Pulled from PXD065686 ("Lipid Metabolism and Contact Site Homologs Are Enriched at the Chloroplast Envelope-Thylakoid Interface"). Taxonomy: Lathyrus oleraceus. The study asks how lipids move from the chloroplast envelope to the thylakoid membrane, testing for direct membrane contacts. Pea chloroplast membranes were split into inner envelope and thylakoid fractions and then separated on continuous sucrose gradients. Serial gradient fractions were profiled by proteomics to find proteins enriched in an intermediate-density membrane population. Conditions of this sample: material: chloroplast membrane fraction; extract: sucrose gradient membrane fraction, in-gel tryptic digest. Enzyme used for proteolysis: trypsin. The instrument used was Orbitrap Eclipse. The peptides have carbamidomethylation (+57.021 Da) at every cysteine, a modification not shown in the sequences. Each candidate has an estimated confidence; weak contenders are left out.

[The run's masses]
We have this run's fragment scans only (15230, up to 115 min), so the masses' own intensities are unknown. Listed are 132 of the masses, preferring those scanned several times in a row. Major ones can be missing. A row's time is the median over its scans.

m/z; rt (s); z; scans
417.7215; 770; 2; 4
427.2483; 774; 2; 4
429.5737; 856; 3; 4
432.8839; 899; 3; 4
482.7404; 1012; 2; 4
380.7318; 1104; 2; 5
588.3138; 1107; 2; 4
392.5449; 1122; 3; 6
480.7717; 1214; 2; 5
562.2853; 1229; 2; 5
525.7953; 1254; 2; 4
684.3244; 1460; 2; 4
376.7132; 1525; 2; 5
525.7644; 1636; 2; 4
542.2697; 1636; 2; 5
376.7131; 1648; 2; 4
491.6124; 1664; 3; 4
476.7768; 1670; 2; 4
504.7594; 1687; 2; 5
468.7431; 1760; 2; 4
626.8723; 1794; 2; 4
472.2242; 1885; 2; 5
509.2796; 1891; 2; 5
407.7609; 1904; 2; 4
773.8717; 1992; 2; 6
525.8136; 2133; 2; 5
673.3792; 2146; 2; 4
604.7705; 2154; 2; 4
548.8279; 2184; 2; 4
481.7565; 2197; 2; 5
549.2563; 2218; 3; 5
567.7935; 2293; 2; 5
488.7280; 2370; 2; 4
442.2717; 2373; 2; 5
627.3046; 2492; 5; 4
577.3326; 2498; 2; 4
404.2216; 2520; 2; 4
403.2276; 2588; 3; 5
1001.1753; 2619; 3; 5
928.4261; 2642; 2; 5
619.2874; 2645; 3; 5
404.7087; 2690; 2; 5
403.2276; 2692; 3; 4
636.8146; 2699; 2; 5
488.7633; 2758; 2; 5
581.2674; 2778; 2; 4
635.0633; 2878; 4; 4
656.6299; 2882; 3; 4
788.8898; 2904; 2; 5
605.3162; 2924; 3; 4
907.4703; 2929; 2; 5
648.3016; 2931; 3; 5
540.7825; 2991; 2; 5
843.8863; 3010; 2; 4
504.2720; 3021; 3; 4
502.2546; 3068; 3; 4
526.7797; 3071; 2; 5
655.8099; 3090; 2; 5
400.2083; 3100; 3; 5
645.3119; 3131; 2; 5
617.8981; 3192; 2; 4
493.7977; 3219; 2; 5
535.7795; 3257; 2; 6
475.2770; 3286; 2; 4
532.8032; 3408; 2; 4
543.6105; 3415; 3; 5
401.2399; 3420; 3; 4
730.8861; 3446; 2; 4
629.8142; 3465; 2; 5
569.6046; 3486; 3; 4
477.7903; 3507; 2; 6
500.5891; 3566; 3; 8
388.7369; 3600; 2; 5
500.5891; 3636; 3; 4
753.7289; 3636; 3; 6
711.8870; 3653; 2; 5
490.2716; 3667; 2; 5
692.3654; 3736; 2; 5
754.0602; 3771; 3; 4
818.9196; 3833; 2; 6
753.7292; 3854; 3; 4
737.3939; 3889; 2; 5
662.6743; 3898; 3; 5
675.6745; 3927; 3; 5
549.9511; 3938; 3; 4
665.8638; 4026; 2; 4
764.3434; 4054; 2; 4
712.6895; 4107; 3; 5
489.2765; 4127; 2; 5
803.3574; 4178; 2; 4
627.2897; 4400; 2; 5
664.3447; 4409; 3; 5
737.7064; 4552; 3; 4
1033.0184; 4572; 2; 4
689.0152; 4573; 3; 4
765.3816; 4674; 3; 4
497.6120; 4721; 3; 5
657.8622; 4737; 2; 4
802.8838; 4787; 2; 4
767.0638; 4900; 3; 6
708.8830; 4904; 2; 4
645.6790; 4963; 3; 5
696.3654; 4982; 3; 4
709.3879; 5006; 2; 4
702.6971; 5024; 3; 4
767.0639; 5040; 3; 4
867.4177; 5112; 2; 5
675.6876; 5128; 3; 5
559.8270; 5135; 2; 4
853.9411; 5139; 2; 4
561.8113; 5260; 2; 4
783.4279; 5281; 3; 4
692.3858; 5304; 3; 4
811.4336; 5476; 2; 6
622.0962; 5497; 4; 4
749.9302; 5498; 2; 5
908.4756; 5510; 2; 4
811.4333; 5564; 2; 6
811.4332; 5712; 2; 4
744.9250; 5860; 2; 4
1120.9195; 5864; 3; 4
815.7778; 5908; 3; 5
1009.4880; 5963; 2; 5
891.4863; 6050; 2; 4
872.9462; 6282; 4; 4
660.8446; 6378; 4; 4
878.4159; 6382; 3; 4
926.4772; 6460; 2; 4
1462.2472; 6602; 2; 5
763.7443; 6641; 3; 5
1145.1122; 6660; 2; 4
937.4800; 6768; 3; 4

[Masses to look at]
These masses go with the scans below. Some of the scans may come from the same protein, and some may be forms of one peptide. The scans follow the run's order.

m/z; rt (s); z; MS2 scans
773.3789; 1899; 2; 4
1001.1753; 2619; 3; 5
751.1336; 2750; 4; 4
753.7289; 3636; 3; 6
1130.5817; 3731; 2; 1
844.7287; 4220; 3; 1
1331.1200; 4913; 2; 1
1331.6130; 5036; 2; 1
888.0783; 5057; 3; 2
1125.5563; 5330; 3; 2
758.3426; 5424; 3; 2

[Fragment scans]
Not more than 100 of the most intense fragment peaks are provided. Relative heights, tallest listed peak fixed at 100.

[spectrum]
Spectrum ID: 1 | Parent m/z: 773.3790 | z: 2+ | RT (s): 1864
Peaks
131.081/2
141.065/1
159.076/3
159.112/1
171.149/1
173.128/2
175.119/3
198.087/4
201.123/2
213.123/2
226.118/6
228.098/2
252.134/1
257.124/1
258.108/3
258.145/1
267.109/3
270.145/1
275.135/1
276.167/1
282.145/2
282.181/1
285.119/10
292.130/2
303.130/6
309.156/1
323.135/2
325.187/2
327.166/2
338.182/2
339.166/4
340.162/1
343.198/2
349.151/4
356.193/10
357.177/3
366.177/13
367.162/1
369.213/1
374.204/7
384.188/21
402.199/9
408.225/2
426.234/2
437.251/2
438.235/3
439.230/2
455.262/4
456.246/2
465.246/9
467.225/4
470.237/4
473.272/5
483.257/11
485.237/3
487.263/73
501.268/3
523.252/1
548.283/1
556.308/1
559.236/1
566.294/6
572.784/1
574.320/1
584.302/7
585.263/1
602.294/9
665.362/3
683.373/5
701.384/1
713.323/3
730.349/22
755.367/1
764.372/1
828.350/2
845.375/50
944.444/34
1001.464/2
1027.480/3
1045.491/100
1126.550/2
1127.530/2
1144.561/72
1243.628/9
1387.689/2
Rank 1: GTGSVVTVDQDPNTR
Estimated confidence: confident
Lower-ranked matches: n/a
Peaks accounted for: {"131.081": "a2", "141.065": "b2-H2O", "159.076": "b2", "173.128": "internal VT-CO", "175.119": "y1", "198.087": "b3-H2O", "201.123": "internal VT", "275.135": "a4", "276.167": "y2", "285.119": "b4-H2O", "303.130": "b4", "343.198": "internal GSVV", "374.204": "a5", "384.188": "b5-H2O", "402.199": "b5", "470.237": "y4-NH3", "473.272": "a6", "483.257": "b6-H2O", "487.263": "y4", "501.268": "b6", "523.252": "y9^2+", "572.784": "y10^2+", "584.302": "b7-H2O", "585.263": "y5-NH3", "602.294": "y5", "683.373": "b8-H2O", "701.384": "b8", "713.323": "y6-NH3", "730.349": "y6", "764.372": "parent-H2O^2+", "828.350": "y7-NH3", "845.375": "y7", "944.444": "y8", "1027.480": "y9-H2O", "1045.491": "y9", "1126.550": "y10-H2O", "1127.530": "y10-NH3", "1144.561": "y10", "1243.628": "y11", "1387.689": "y13"}

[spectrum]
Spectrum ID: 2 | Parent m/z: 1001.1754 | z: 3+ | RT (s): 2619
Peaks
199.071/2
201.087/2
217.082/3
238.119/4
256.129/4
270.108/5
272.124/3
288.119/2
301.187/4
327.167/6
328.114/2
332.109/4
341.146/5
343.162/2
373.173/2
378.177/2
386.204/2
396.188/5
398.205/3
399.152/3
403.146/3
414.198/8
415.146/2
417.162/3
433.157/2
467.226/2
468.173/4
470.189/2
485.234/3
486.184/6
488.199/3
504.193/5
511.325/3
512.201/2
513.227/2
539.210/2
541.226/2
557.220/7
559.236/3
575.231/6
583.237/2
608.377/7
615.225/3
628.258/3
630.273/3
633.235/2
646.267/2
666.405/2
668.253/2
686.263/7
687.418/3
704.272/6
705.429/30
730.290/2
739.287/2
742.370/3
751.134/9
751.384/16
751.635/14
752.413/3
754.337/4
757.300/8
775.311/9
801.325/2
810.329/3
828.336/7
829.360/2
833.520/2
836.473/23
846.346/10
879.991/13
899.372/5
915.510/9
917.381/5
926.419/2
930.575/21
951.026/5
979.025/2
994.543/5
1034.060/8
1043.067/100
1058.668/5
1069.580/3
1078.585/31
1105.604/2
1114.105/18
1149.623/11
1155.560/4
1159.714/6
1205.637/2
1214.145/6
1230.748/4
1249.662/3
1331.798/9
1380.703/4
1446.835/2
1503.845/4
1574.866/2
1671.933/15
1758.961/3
Rank 1: ASEDTAEAAAPSAASPAGDTATKPKPPPIGPK
Estimated confidence: confident
Lower-ranked matches: n/a
Peaks accounted for: {"199.071": "internal SE-H2O", "201.087": "internal AE", "217.082": "internal SE", "238.119": "internal APS-H2O", "256.129": "internal APS", "270.108": "b3-H2O", "272.124": "internal AEA", "288.119": "b3", "301.187": "y3", "327.167": "internal AAPS", "332.109": "internal SED", "341.146": "internal PAGD", "343.162": "internal AEAA", "373.173": "internal TAEA", "403.146": "b4", "414.198": "internal PSAAS", "417.162": "internal EDTA", "433.157": "internal SEDT", "486.184": "b5-H2O", "504.193": "b5", "511.325": "y5", "513.227": "internal PAGDTA", "557.220": "b6-H2O", "575.231": "b6", "608.377": "y6", "666.405": "y13^2+", "686.263": "b7-H2O", "704.272": "b7", "705.429": "y7", "757.300": "b8-H2O", "775.311": "b8", "828.336": "b9-H2O", "833.520": "y8", "836.473": "y17^2+", "846.346": "b9", "879.991": "y18^2+", "899.372": "b10-H2O", "915.510": "y19^2+", "917.381": "b10", "930.575": "y9", "951.026": "y20^2+", "994.543": "y21^2+", "1034.060": "y22-H2O^2+", "1043.067": "y22^2+", "1058.668": "y10", "1069.580": "y23-H2O^2+", "1078.585": "y23^2+", "1105.604": "y24-NH3^2+", "1114.105": "y24^2+", "1149.623": "y25^2+", "1159.714": "y11", "1205.637": "y26-NH3^2+", "1214.145": "y26^2+", "1230.748": "y12", "1249.662": "y27^2+", "1331.798": "y13", "1446.835": "y14", "1503.845": "y15", "1671.933": "y17", "1758.961": "y18"}

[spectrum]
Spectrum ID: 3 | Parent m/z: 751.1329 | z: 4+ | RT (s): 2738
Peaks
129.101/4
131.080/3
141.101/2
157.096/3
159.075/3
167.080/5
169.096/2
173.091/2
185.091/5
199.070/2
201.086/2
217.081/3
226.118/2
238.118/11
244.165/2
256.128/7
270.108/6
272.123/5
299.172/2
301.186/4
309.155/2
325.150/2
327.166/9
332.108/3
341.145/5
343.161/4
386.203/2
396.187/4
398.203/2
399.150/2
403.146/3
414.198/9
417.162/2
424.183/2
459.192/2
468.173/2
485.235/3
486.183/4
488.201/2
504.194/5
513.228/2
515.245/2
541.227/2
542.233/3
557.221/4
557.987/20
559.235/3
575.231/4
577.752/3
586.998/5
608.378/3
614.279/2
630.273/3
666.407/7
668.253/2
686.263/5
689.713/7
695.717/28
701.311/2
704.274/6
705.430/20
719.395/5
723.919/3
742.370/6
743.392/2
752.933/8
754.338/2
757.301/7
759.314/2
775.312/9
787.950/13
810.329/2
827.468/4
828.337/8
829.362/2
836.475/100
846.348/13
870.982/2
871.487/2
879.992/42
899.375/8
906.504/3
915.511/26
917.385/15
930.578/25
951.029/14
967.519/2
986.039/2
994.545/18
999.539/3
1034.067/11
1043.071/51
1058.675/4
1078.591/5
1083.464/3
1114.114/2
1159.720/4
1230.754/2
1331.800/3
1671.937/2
The same neutral mass as scan 2, at another charge, but 2 min later. The peaks in common include scan 2's y17^2+, y18^2+, y19^2+, y20^2+, y21^2+, y22^2+, y23^2+ and y24^2+.
Rank 1: ASEDTAEAAAPSAASPAGDTATKPKPPPIGPK
Estimated confidence: confident
Lower-ranked matches: n/a
Peaks accounted for: {"129.101": "y1-H2O", "131.080": "a2", "141.101": "internal AP-CO", "157.096": "internal PS-CO", "159.075": "b2", "167.080": "internal PS-H2O", "169.096": "internal AP", "173.091": "internal TA", "185.091": "internal PS", "199.070": "internal SE-H2O", "201.086": "internal AE", "217.081": "internal SE", "226.118": "internal PAG", "238.118": "internal APS-H2O", "244.165": "y2", "256.128": "internal APS", "270.108": "b3-H2O", "272.123": "internal AEA", "301.186": "y3", "327.166": "internal AAPS", "332.108": "internal SED", "341.145": "internal PAGD", "343.161": "internal AEAA", "403.146": "b4", "414.198": "internal PSAAS", "417.162": "internal EDTA", "486.183": "b5-H2O", "504.194": "b5", "513.228": "internal PAGDTA", "557.221": "b6-H2O", "557.987": "y17^3+", "575.231": "b6", "586.998": "y18^3+", "608.378": "y6", "666.407": "y13^2+", "686.263": "b7-H2O", "695.717": "y22^3+", "704.274": "b7", "705.430": "y7", "719.395": "y23^3+", "723.919": "y14^2+", "757.301": "b8-H2O", "775.312": "b8", "787.950": "y16^2+", "827.468": "y17-H2O^2+", "828.337": "b9-H2O", "836.475": "y17^2+", "846.348": "b9", "870.982": "y18-H2O^2+", "871.487": "y18-H2O^2+ isotope", "879.992": "y18^2+", "899.375": "b10-H2O", "906.504": "y19-H2O^2+", "915.511": "y19^2+", "917.385": "b10", "930.578": "y9", "951.029": "y20^2+", "986.039": "y21-NH3^2+", "994.545": "y21^2+", "1034.067": "y22-H2O^2+", "1043.071": "y22^2+", "1058.675": "y10", "1078.591": "y23^2+", "1083.464": "b12-H2O", "1114.114": "y24^2+", "1159.720": "y11", "1230.754": "y12", "1331.800": "y13", "1671.937": "y17"}

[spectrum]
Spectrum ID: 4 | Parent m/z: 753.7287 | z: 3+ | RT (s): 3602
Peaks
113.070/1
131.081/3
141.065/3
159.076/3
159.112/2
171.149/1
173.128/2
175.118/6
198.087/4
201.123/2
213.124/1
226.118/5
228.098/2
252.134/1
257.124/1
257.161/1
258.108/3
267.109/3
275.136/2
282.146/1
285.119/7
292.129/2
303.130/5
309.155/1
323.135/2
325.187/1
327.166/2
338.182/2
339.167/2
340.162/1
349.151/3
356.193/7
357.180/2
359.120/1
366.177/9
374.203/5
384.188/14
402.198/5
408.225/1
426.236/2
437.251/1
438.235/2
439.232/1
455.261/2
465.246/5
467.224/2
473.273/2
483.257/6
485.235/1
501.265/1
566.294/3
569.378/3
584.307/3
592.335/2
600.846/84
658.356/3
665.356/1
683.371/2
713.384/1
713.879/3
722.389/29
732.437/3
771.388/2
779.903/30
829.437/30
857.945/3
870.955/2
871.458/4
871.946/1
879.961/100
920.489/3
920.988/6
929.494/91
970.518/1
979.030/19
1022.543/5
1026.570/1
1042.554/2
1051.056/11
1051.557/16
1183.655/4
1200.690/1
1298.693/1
Against scan 1, this peptide measures about 713.42 Da heavier. The peaks in common include that scan's b2, b4, b5, b6 and y1. Shifted by that mass, divided by the ion's charge: scan 1's y4 to 1200.690 (y10 here), y9^2+ to 879.961 (y15^2+ here), y10^2+ to 929.494 (y16^2+ here).
Rank 1: GTGSVVTVDQDPNTRYPVVVR
Estimated confidence: confident
Lower-ranked matches: n/a
Peaks accounted for: {"131.081": "a2", "141.065": "b2-H2O", "159.076": "b2", "173.128": "internal VT-CO", "175.118": "y1", "198.087": "b3-H2O", "201.123": "internal VT", "257.161": "y2-NH3", "275.136": "a4", "285.119": "b4-H2O", "303.130": "b4", "359.120": "internal DQD", "374.203": "a5", "384.188": "b5-H2O", "402.198": "b5", "473.273": "a6", "483.257": "b6-H2O", "501.265": "b6", "569.378": "y5", "584.307": "b7-H2O", "592.335": "y10-NH3^2+", "600.846": "y10^2+", "658.356": "y11^2+", "683.371": "b8-H2O", "713.384": "y12-H2O^2+", "713.879": "y12-NH3^2+", "722.389": "y12^2+", "732.437": "y6", "771.388": "y13-NH3^2+", "779.903": "y13^2+", "829.437": "y14^2+", "870.955": "y15-H2O^2+", "879.961": "y15^2+", "920.489": "y16-H2O^2+", "920.988": "y16-NH3^2+", "929.494": "y16^2+", "970.518": "y17-NH3^2+", "979.030": "y17^2+", "1022.543": "y18^2+", "1051.056": "y19^2+", "1051.557": "y19^2+ isotope", "1183.655": "y10-NH3", "1200.690": "y10", "1298.693": "y11-NH3"}

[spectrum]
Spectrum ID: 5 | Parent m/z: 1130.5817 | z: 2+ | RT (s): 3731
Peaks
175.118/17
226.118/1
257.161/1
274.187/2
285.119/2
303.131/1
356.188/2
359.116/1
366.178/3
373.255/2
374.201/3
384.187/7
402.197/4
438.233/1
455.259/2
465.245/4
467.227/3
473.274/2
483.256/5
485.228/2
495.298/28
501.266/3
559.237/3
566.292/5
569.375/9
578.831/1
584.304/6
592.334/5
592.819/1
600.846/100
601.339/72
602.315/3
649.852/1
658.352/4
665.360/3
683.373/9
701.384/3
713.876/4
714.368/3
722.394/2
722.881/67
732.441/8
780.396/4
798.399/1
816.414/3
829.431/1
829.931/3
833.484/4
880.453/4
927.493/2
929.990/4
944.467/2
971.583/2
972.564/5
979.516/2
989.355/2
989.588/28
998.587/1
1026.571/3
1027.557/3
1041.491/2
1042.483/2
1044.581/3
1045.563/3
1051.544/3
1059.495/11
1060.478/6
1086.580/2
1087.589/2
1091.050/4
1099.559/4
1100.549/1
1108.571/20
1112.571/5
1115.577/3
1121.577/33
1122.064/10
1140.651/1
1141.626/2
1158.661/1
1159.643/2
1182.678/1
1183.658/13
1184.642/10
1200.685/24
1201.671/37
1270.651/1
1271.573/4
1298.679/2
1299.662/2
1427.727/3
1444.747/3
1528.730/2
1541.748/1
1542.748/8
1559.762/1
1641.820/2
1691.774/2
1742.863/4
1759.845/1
Against scan 4, this peptide measures about 0.98 Da heavier. Shared peaks include that scan's b4, b5, b6, y1, y5 and y6. Moved by the same mass, divided by the ion's charge: that scan's y10 to 1201.671, y10^2+ to 601.339, y12^2+ to 722.881, y13^2+ to 780.396, y14^2+ to 829.931.
Rank 1: GTGSVVTVDQDPN[Deamidated]TRYPVVVR
Estimated confidence: confident
Lower-ranked matches: n/a
Peaks accounted for: {"175.118": "y1", "257.161": "y2-NH3", "274.187": "y2", "285.119": "b4-H2O", "303.131": "b4", "373.255": "y3", "374.201": "a5", "384.187": "b5-H2O", "402.197": "b5", "473.274": "a6", "483.256": "b6-H2O", "501.266": "b6", "569.375": "y5", "584.304": "b7-H2O", "592.334": "y10-H2O^2+", "592.819": "y10-NH3^2+", "601.339": "y10^2+", "602.315": "b7", "649.852": "y11-H2O^2+", "683.373": "b8-H2O", "701.384": "b8", "713.876": "y12-H2O^2+", "714.368": "y12-NH3^2+", "722.881": "y12^2+", "732.441": "y6", "780.396": "y13^2+", "798.399": "b9-H2O", "816.414": "b9", "829.931": "y14^2+", "880.453": "y15^2+", "929.990": "y16^2+", "944.467": "b10", "971.583": "y8-H2O", "972.564": "y8-NH3", "979.516": "y17^2+", "989.588": "y8", "1041.491": "b11-H2O", "1042.483": "b11-NH3", "1051.544": "y19^2+", "1059.495": "b11", "1087.589": "y9-NH3", "1121.577": "parent-H2O^2+", "1122.064": "parent-NH3^2+", "1183.658": "y10-H2O", "1184.642": "y10-NH3", "1201.671": "y10", "1271.573": "b13", "1298.679": "y11-H2O", "1299.662": "y11-NH3", "1427.727": "y12-NH3", "1444.747": "y12", "1528.730": "b15", "1541.748": "y13-H2O", "1542.748": "y13-NH3", "1559.762": "y13", "1641.820": "y14-NH3", "1691.774": "b16", "1742.863": "y15-NH3"}

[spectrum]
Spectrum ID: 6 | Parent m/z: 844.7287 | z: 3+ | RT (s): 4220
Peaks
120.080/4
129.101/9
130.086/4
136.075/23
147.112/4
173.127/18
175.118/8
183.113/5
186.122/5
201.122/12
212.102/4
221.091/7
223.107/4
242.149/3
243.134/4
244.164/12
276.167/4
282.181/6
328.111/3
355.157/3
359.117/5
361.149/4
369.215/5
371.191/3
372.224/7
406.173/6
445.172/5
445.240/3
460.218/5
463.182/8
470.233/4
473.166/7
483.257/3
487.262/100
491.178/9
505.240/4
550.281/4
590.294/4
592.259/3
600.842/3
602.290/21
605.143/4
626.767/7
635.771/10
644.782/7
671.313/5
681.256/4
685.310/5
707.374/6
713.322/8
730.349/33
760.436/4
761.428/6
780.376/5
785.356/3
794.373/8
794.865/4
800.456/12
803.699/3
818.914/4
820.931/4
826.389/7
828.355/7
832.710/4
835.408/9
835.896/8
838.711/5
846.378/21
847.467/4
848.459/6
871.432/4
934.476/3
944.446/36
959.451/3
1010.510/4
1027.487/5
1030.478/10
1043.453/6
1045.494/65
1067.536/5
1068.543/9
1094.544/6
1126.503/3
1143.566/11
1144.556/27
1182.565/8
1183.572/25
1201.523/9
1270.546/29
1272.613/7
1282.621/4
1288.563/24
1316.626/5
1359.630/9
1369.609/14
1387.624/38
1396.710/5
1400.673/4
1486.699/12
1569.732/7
Rank 1: Q[Deamidated]ESYWYKGTGSVVTVDQDPNTR via the M+1 peak
Estimated confidence: probable
Lower-ranked matches: n/a
Peaks accounted for: {"136.075": "Imm-Y", "173.127": "internal VT-CO", "175.118": "y1", "183.113": "internal VT-H2O", "201.122": "internal VT", "212.102": "internal PN", "276.167": "y2", "328.111": "b3-H2O", "470.233": "y4-NH3", "487.262": "y4", "491.178": "b4-H2O", "592.259": "b10-H2O^2+", "602.290": "y5", "635.771": "b11-H2O^2+", "644.782": "b11^2+", "685.310": "b12-H2O^2+", "713.322": "y6-NH3", "730.349": "y6", "785.356": "b14-H2O^2+", "794.373": "b14^2+", "828.355": "y7-NH3", "838.711": "parent-NH3^3+", "944.446": "y8", "1027.487": "y9-H2O", "1043.453": "b8", "1045.494": "y9", "1126.503": "b9-H2O", "1144.556": "y10", "1201.523": "b10", "1270.546": "b11-H2O", "1288.563": "b11", "1359.630": "a12", "1369.609": "b12-H2O", "1387.624": "b12", "1486.699": "b13", "1569.732": "b14-H2O"}

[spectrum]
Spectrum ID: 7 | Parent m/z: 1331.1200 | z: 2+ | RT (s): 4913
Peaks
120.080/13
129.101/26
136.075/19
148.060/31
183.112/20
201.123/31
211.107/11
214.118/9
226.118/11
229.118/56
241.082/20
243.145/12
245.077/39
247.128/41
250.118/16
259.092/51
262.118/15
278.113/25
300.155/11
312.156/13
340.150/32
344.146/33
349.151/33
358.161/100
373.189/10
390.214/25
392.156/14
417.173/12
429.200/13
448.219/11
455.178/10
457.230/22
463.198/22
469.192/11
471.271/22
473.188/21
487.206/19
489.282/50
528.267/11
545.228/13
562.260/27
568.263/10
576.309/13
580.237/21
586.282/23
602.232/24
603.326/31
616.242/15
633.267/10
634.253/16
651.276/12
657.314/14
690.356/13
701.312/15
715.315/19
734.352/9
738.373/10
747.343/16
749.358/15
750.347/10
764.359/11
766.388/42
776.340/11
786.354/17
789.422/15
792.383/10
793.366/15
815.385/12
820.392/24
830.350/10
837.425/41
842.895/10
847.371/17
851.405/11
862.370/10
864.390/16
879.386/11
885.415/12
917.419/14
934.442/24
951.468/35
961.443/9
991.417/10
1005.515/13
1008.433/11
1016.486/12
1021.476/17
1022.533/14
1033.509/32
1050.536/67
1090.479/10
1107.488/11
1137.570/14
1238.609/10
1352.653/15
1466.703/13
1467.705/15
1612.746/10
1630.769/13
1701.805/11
Rank 1: FNKVNYANVSTNNYALDEVEEVE
Estimated confidence: confident
Lower-ranked matches: n/a
Peaks accounted for: {"120.080": "Imm-F", "136.075": "Imm-Y", "148.060": "y1", "214.118": "internal VN", "229.118": "y2-H2O", "241.082": "internal EE-H2O", "243.145": "internal NK", "245.077": "internal DE", "247.128": "y2", "250.118": "internal NY-CO", "259.092": "internal EE", "262.118": "b2", "278.113": "internal NY", "300.155": "internal ALD", "344.146": "internal DEV", "349.151": "internal NYA", "358.161": "y3-H2O", "373.189": "b3-NH3", "390.214": "b3", "392.156": "internal NNY", "417.173": "internal STNN", "429.200": "internal ALDE", "448.219": "internal VNYA", "457.230": "internal LDEV", "471.271": "b4-H2O", "473.188": "internal DEVE", "487.206": "y4-H2O", "489.282": "b4", "603.326": "b5", "715.315": "y6-H2O", "749.358": "b6-NH3", "766.388": "b6", "815.385": "b14^2+", "820.392": "b7-NH3", "837.425": "b7", "934.442": "b8-NH3", "951.468": "b8", "961.443": "y8", "1033.509": "b9-NH3", "1050.536": "b9", "1137.570": "b10", "1238.609": "b11", "1352.653": "b12", "1466.703": "b13", "1467.705": "b13 isotope", "1612.746": "b14-NH3"}

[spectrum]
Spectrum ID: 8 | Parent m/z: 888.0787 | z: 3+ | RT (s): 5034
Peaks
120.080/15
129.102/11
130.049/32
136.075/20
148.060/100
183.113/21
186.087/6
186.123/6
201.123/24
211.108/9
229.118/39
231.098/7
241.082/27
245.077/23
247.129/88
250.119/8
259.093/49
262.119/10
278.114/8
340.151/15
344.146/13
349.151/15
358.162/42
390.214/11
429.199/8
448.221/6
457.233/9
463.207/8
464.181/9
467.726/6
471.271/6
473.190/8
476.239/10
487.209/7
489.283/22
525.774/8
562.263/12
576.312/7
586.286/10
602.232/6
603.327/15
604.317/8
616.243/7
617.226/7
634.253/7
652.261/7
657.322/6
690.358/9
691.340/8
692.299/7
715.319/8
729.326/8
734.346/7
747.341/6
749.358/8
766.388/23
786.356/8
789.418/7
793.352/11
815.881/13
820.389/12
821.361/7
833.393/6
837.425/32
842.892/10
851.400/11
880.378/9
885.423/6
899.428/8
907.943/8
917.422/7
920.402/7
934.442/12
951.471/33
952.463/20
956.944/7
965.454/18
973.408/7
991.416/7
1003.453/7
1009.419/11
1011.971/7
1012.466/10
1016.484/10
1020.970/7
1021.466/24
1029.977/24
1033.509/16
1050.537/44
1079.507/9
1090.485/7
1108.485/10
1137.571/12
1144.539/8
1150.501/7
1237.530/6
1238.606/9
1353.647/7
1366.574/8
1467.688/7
Relative to scan 7, this peptide measures about 0.99 Da heavier. The peaks in common include that scan's b5, b6, b7, b8, b9, b10, y1 and y2. Moved by the same mass, divided by the ion's charge: that scan's b12 to 1353.647, b13 to 1467.688, b14^2+ to 815.881.
Rank 1: FNKVNYANVSTN[Deamidated]NYALDEVEEVE
Estimated confidence: probable
Lower-ranked matches: FNKVNYANVSTNN[Deamidated]YALDEVEEVE (unlikely)
Fragments explained for the first candidate: {"120.080": "Imm-F", "130.049": "y1-H2O", "136.075": "Imm-Y", "148.060": "y1", "186.087": "internal AN", "229.118": "y2-H2O", "231.098": "internal EE-CO", "241.082": "internal EE-H2O", "245.077": "internal DE", "247.129": "y2", "250.119": "internal NY-CO", "259.093": "internal EE", "262.119": "b2", "278.114": "internal NY", "344.146": "internal DEV", "349.151": "internal NYA", "358.162": "y3-H2O", "390.214": "b3", "429.199": "internal ALDE", "448.221": "internal VNYA", "457.233": "internal LDEV", "464.181": "internal N[Deamidated]NYA", "467.726": "b8-NH3^2+", "471.271": "b4-H2O", "473.190": "internal DEVE", "476.239": "b8^2+", "487.209": "y4-H2O", "489.283": "b4", "525.774": "b9^2+", "603.327": "b5", "715.319": "y6-H2O", "734.346": "b13^2+", "749.358": "b6-NH3", "766.388": "b6", "815.881": "b14^2+", "837.425": "b7", "842.892": "b15-NH3^2+", "851.400": "b15^2+", "899.428": "b16-NH3^2+", "907.943": "b16^2+", "934.442": "b8-NH3", "951.471": "b8", "956.944": "b17-NH3^2+", "965.454": "b17^2+", "1020.970": "b18-H2O^2+", "1021.466": "b18-NH3^2+", "1029.977": "b18^2+", "1033.509": "b9-NH3", "1050.537": "b9", "1079.507": "b19^2+", "1137.571": "b10", "1353.647": "b12", "1467.688": "b13"}

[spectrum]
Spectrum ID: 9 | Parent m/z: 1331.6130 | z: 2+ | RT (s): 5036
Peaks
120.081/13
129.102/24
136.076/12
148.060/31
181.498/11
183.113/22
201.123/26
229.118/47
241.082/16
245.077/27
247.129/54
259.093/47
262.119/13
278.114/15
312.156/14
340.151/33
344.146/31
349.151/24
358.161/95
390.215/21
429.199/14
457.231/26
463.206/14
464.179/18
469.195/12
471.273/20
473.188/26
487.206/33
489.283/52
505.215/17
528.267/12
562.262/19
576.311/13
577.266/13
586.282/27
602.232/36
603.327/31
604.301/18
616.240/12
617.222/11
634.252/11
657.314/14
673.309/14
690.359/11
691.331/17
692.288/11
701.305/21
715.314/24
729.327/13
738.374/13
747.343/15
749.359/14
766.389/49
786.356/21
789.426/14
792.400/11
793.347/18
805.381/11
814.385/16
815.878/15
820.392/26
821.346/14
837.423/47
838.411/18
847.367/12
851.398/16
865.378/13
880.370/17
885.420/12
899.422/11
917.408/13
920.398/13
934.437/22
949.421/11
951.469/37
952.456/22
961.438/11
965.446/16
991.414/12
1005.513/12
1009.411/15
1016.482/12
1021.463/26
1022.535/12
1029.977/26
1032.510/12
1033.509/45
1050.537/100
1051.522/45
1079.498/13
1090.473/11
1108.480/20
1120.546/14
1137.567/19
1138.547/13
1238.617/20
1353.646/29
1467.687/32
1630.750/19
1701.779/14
The same neutral mass as scan 8, in a different charge state and at about the same time. Shared peaks include that scan's b13, b14^2+, b15^2+, b17^2+, b18^2+, b19^2+, y1 and y2.
Rank 1: FNKVNYANVSTN[Deamidated]NYALDEVEEVE
Estimated confidence: probable
Lower-ranked matches: FNKVNYANVSTNN[Deamidated]YALDEVEEVE (unlikely)
Fragments explained for the first candidate: {"120.081": "Imm-F", "136.076": "Imm-Y", "148.060": "y1", "229.118": "y2-H2O", "241.082": "internal EE-H2O", "245.077": "internal DE", "247.129": "y2", "259.093": "internal EE", "262.119": "b2", "278.114": "internal NY", "344.146": "internal DEV", "349.151": "internal NYA", "358.161": "y3-H2O", "390.215": "b3", "429.199": "internal ALDE", "457.231": "internal LDEV", "464.179": "internal N[Deamidated]NYA", "471.273": "b4-H2O", "473.188": "internal DEVE", "487.206": "y4-H2O", "489.283": "b4", "505.215": "y4", "603.327": "b5", "715.314": "y6-H2O", "749.359": "b6-NH3", "766.389": "b6", "815.878": "b14^2+", "820.392": "b7-NH3", "837.423": "b7", "851.398": "b15^2+", "899.422": "b16-NH3^2+", "934.437": "b8-NH3", "951.469": "b8", "961.438": "y8", "965.446": "b17^2+", "1021.463": "b18-NH3^2+", "1029.977": "b18^2+", "1033.509": "b9-NH3", "1050.537": "b9", "1079.498": "b19^2+", "1120.546": "b10-NH3", "1137.567": "b10", "1238.617": "b11", "1353.646": "b12", "1467.687": "b13", "1630.750": "b14", "1701.779": "b15"}

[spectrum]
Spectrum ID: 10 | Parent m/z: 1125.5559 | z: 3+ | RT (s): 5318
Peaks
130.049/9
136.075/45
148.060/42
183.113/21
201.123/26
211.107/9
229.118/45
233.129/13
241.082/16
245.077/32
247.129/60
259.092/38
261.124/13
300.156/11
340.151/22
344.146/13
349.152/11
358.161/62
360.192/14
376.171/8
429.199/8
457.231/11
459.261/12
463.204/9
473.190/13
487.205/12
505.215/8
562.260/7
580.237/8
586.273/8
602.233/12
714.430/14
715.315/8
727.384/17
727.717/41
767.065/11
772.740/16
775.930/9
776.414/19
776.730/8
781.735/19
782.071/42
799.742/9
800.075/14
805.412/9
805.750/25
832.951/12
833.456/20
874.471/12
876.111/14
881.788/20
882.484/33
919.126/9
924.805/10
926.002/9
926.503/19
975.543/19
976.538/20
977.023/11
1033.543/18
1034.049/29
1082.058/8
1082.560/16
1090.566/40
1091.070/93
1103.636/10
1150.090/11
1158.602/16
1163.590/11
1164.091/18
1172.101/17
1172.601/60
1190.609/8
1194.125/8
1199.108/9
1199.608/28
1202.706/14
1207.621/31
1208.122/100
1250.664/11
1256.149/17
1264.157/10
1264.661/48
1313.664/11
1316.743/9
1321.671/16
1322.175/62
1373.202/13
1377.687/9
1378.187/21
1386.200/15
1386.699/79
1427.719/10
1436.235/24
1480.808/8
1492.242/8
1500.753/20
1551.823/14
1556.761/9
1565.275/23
Against scan 7, the neutral mass is about 713.42 Da heavier. Shared peaks include that scan's y1 and y2. Moved by the same mass, divided by the ion's charge: scan 7's b2 to 975.543 (b8 here), b3 to 1103.636 (b9 here), b4 to 1202.706 (b10 here), b5 to 1316.743 (b11 here), b14^2+ to 1172.101 (b20^2+ here).
Rank 1: YPVVVRFNKVNYANVSTNNYALDEVEEVE
Estimated confidence: confident
Lower-ranked matches: n/a
Peaks accounted for: {"130.049": "y1-H2O", "136.075": "Imm-Y", "148.060": "y1", "229.118": "y2-H2O", "233.129": "a2", "247.129": "y2", "261.124": "b2", "300.156": "internal ALD", "344.146": "internal DEV", "349.152": "internal NYA", "358.161": "y3-H2O", "360.192": "b3", "376.171": "y3", "429.199": "internal ALDE", "457.231": "internal LDEV", "459.261": "b4", "473.190": "internal DEVE", "487.205": "y4-H2O", "505.215": "y4", "586.273": "y5-H2O", "714.430": "b6", "715.315": "y6-H2O", "775.930": "b13^2+", "832.951": "b14^2+", "833.456": "b14^2+ isotope", "882.484": "b15^2+", "926.002": "b16^2+", "926.503": "b16^2+ isotope", "975.543": "b8", "976.538": "b8 isotope", "1033.543": "b18^2+", "1034.049": "b18^2+ isotope", "1082.058": "b19-NH3^2+", "1082.560": "b19-NH3^2+ isotope", "1090.566": "b19^2+", "1091.070": "b19^2+ isotope", "1103.636": "b9", "1163.590": "b20-NH3^2+", "1164.091": "b20-NH3^2+ isotope", "1172.101": "b20^2+", "1199.108": "b21-NH3^2+", "1202.706": "b10", "1207.621": "b21^2+", "1264.157": "b22^2+", "1316.743": "b11", "1321.671": "b23^2+", "1377.687": "b24-NH3^2+", "1378.187": "b24-NH3^2+ isotope", "1386.200": "b24^2+"}

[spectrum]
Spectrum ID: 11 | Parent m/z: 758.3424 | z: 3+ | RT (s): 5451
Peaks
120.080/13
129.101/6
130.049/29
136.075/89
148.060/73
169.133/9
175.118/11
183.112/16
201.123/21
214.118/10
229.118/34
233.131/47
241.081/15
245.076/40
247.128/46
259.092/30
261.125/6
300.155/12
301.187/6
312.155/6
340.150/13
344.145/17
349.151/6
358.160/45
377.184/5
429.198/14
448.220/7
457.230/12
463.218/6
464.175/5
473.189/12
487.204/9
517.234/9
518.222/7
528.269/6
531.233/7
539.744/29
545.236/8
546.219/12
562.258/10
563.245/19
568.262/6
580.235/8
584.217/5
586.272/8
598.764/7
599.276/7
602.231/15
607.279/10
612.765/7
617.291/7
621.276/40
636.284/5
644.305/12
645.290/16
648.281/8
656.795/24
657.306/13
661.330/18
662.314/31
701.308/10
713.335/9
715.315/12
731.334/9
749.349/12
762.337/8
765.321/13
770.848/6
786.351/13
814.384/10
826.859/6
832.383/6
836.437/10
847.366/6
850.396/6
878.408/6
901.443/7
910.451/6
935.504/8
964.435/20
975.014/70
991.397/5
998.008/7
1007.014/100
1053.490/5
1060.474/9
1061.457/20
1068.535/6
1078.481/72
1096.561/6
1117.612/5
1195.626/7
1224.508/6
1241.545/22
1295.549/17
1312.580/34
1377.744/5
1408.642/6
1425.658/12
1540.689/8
Relative to scan 9, this peptide measures about 389.21 Da lighter. The peaks in common include scan 9's y1 and y2. Moved by the same mass: scan 9's b5 to 214.118 (b2 here), b6 to 377.184 (b3 here), b7 to 448.220 (b4 here), b12 to 964.435 (b9 here), b13 to 1078.481 (b10 here).
Rank 1: VNYAN[Deamidated]VSTNNYALDEVEEVE
Estimated confidence: confident
Lower-ranked matches: n/a
Peaks accounted for: {"130.049": "y1-H2O", "136.075": "Imm-Y", "148.060": "y1", "214.118": "b2", "229.118": "y2-H2O", "241.081": "internal EE-H2O", "245.076": "internal DE", "247.128": "y2", "259.092": "internal EE", "300.155": "internal ALD", "344.145": "internal DEV", "349.151": "internal NYA", "358.160": "y3-H2O", "377.184": "b3", "429.198": "internal ALDE", "448.220": "b4", "457.230": "internal LDEV", "463.218": "internal YALD", "464.175": "internal NYAN[Deamidated]", "473.189": "internal DEVE", "487.204": "y4-H2O", "545.236": "b5-H2O", "546.219": "b5-NH3", "563.245": "b5", "586.272": "y5-H2O", "644.305": "b6-H2O", "645.290": "b6-NH3", "662.314": "b6", "715.315": "y6-H2O", "731.334": "b7-H2O", "749.349": "b7", "832.383": "b8-H2O", "850.396": "b8", "964.435": "b9", "1060.474": "b10-H2O", "1061.457": "b10-NH3", "1078.481": "b10", "1224.508": "b11-NH3", "1241.545": "b11", "1295.549": "b12-NH3", "1312.580": "b12", "1408.642": "b13-NH3", "1425.658": "b13", "1540.689": "b14"}

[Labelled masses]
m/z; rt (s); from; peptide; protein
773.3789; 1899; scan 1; GTGSVVTVDQDPNTR; Uncharacterized protein (A0A9D4W584)
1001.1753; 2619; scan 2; ASEDTAEAAAPSAASPAGDTATKPKPPPIGPK; Uncharacterized protein (A0A9D4W584)
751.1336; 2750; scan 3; ASEDTAEAAAPSAASPAGDTATKPKPPPIGPK; Uncharacterized protein (A0A9D4W584)
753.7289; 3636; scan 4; GTGSVVTVDQDPNTRYPVVVR; Uncharacterized protein (A0A9D4W584)
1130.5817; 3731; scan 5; GTGSVVTVDQDPN[Deamidated]TRYPVVVR; Uncharacterized protein (A0A9D4W584)
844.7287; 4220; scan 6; Q[Deamidated]ESYWYKGTGSVVTVDQDPNTR via the M+1 peak; Uncharacterized protein (A0A9D4W584)
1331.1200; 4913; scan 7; FNKVNYANVSTNNYALDEVEEVE; Uncharacterized protein (A0A9D4W584)
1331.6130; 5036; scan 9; FNKVNYANVSTN[Deamidated]NYALDEVEEVE (site uncertain); Uncharacterized protein (A0A9D4W584)
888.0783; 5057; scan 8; FNKVNYANVSTN[Deamidated]NYALDEVEEVE (site uncertain); Uncharacterized protein (A0A9D4W584)
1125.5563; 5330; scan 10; YPVVVRFNKVNYANVSTNNYALDEVEEVE; Uncharacterized protein (A0A9D4W584)
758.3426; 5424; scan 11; VNYAN[Deamidated]VSTNNYALDEVEEVE; Uncharacterized protein (A0A9D4W584)

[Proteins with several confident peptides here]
- Scans 1, 2, 3, 4, 5, 6, 7, 8, 9, 10 and 11: 7 peptides of Uncharacterized protein (KIW84_061780, A0A9D4W584). These scans cover residues 53-84 and 94-144 of its 144 residues.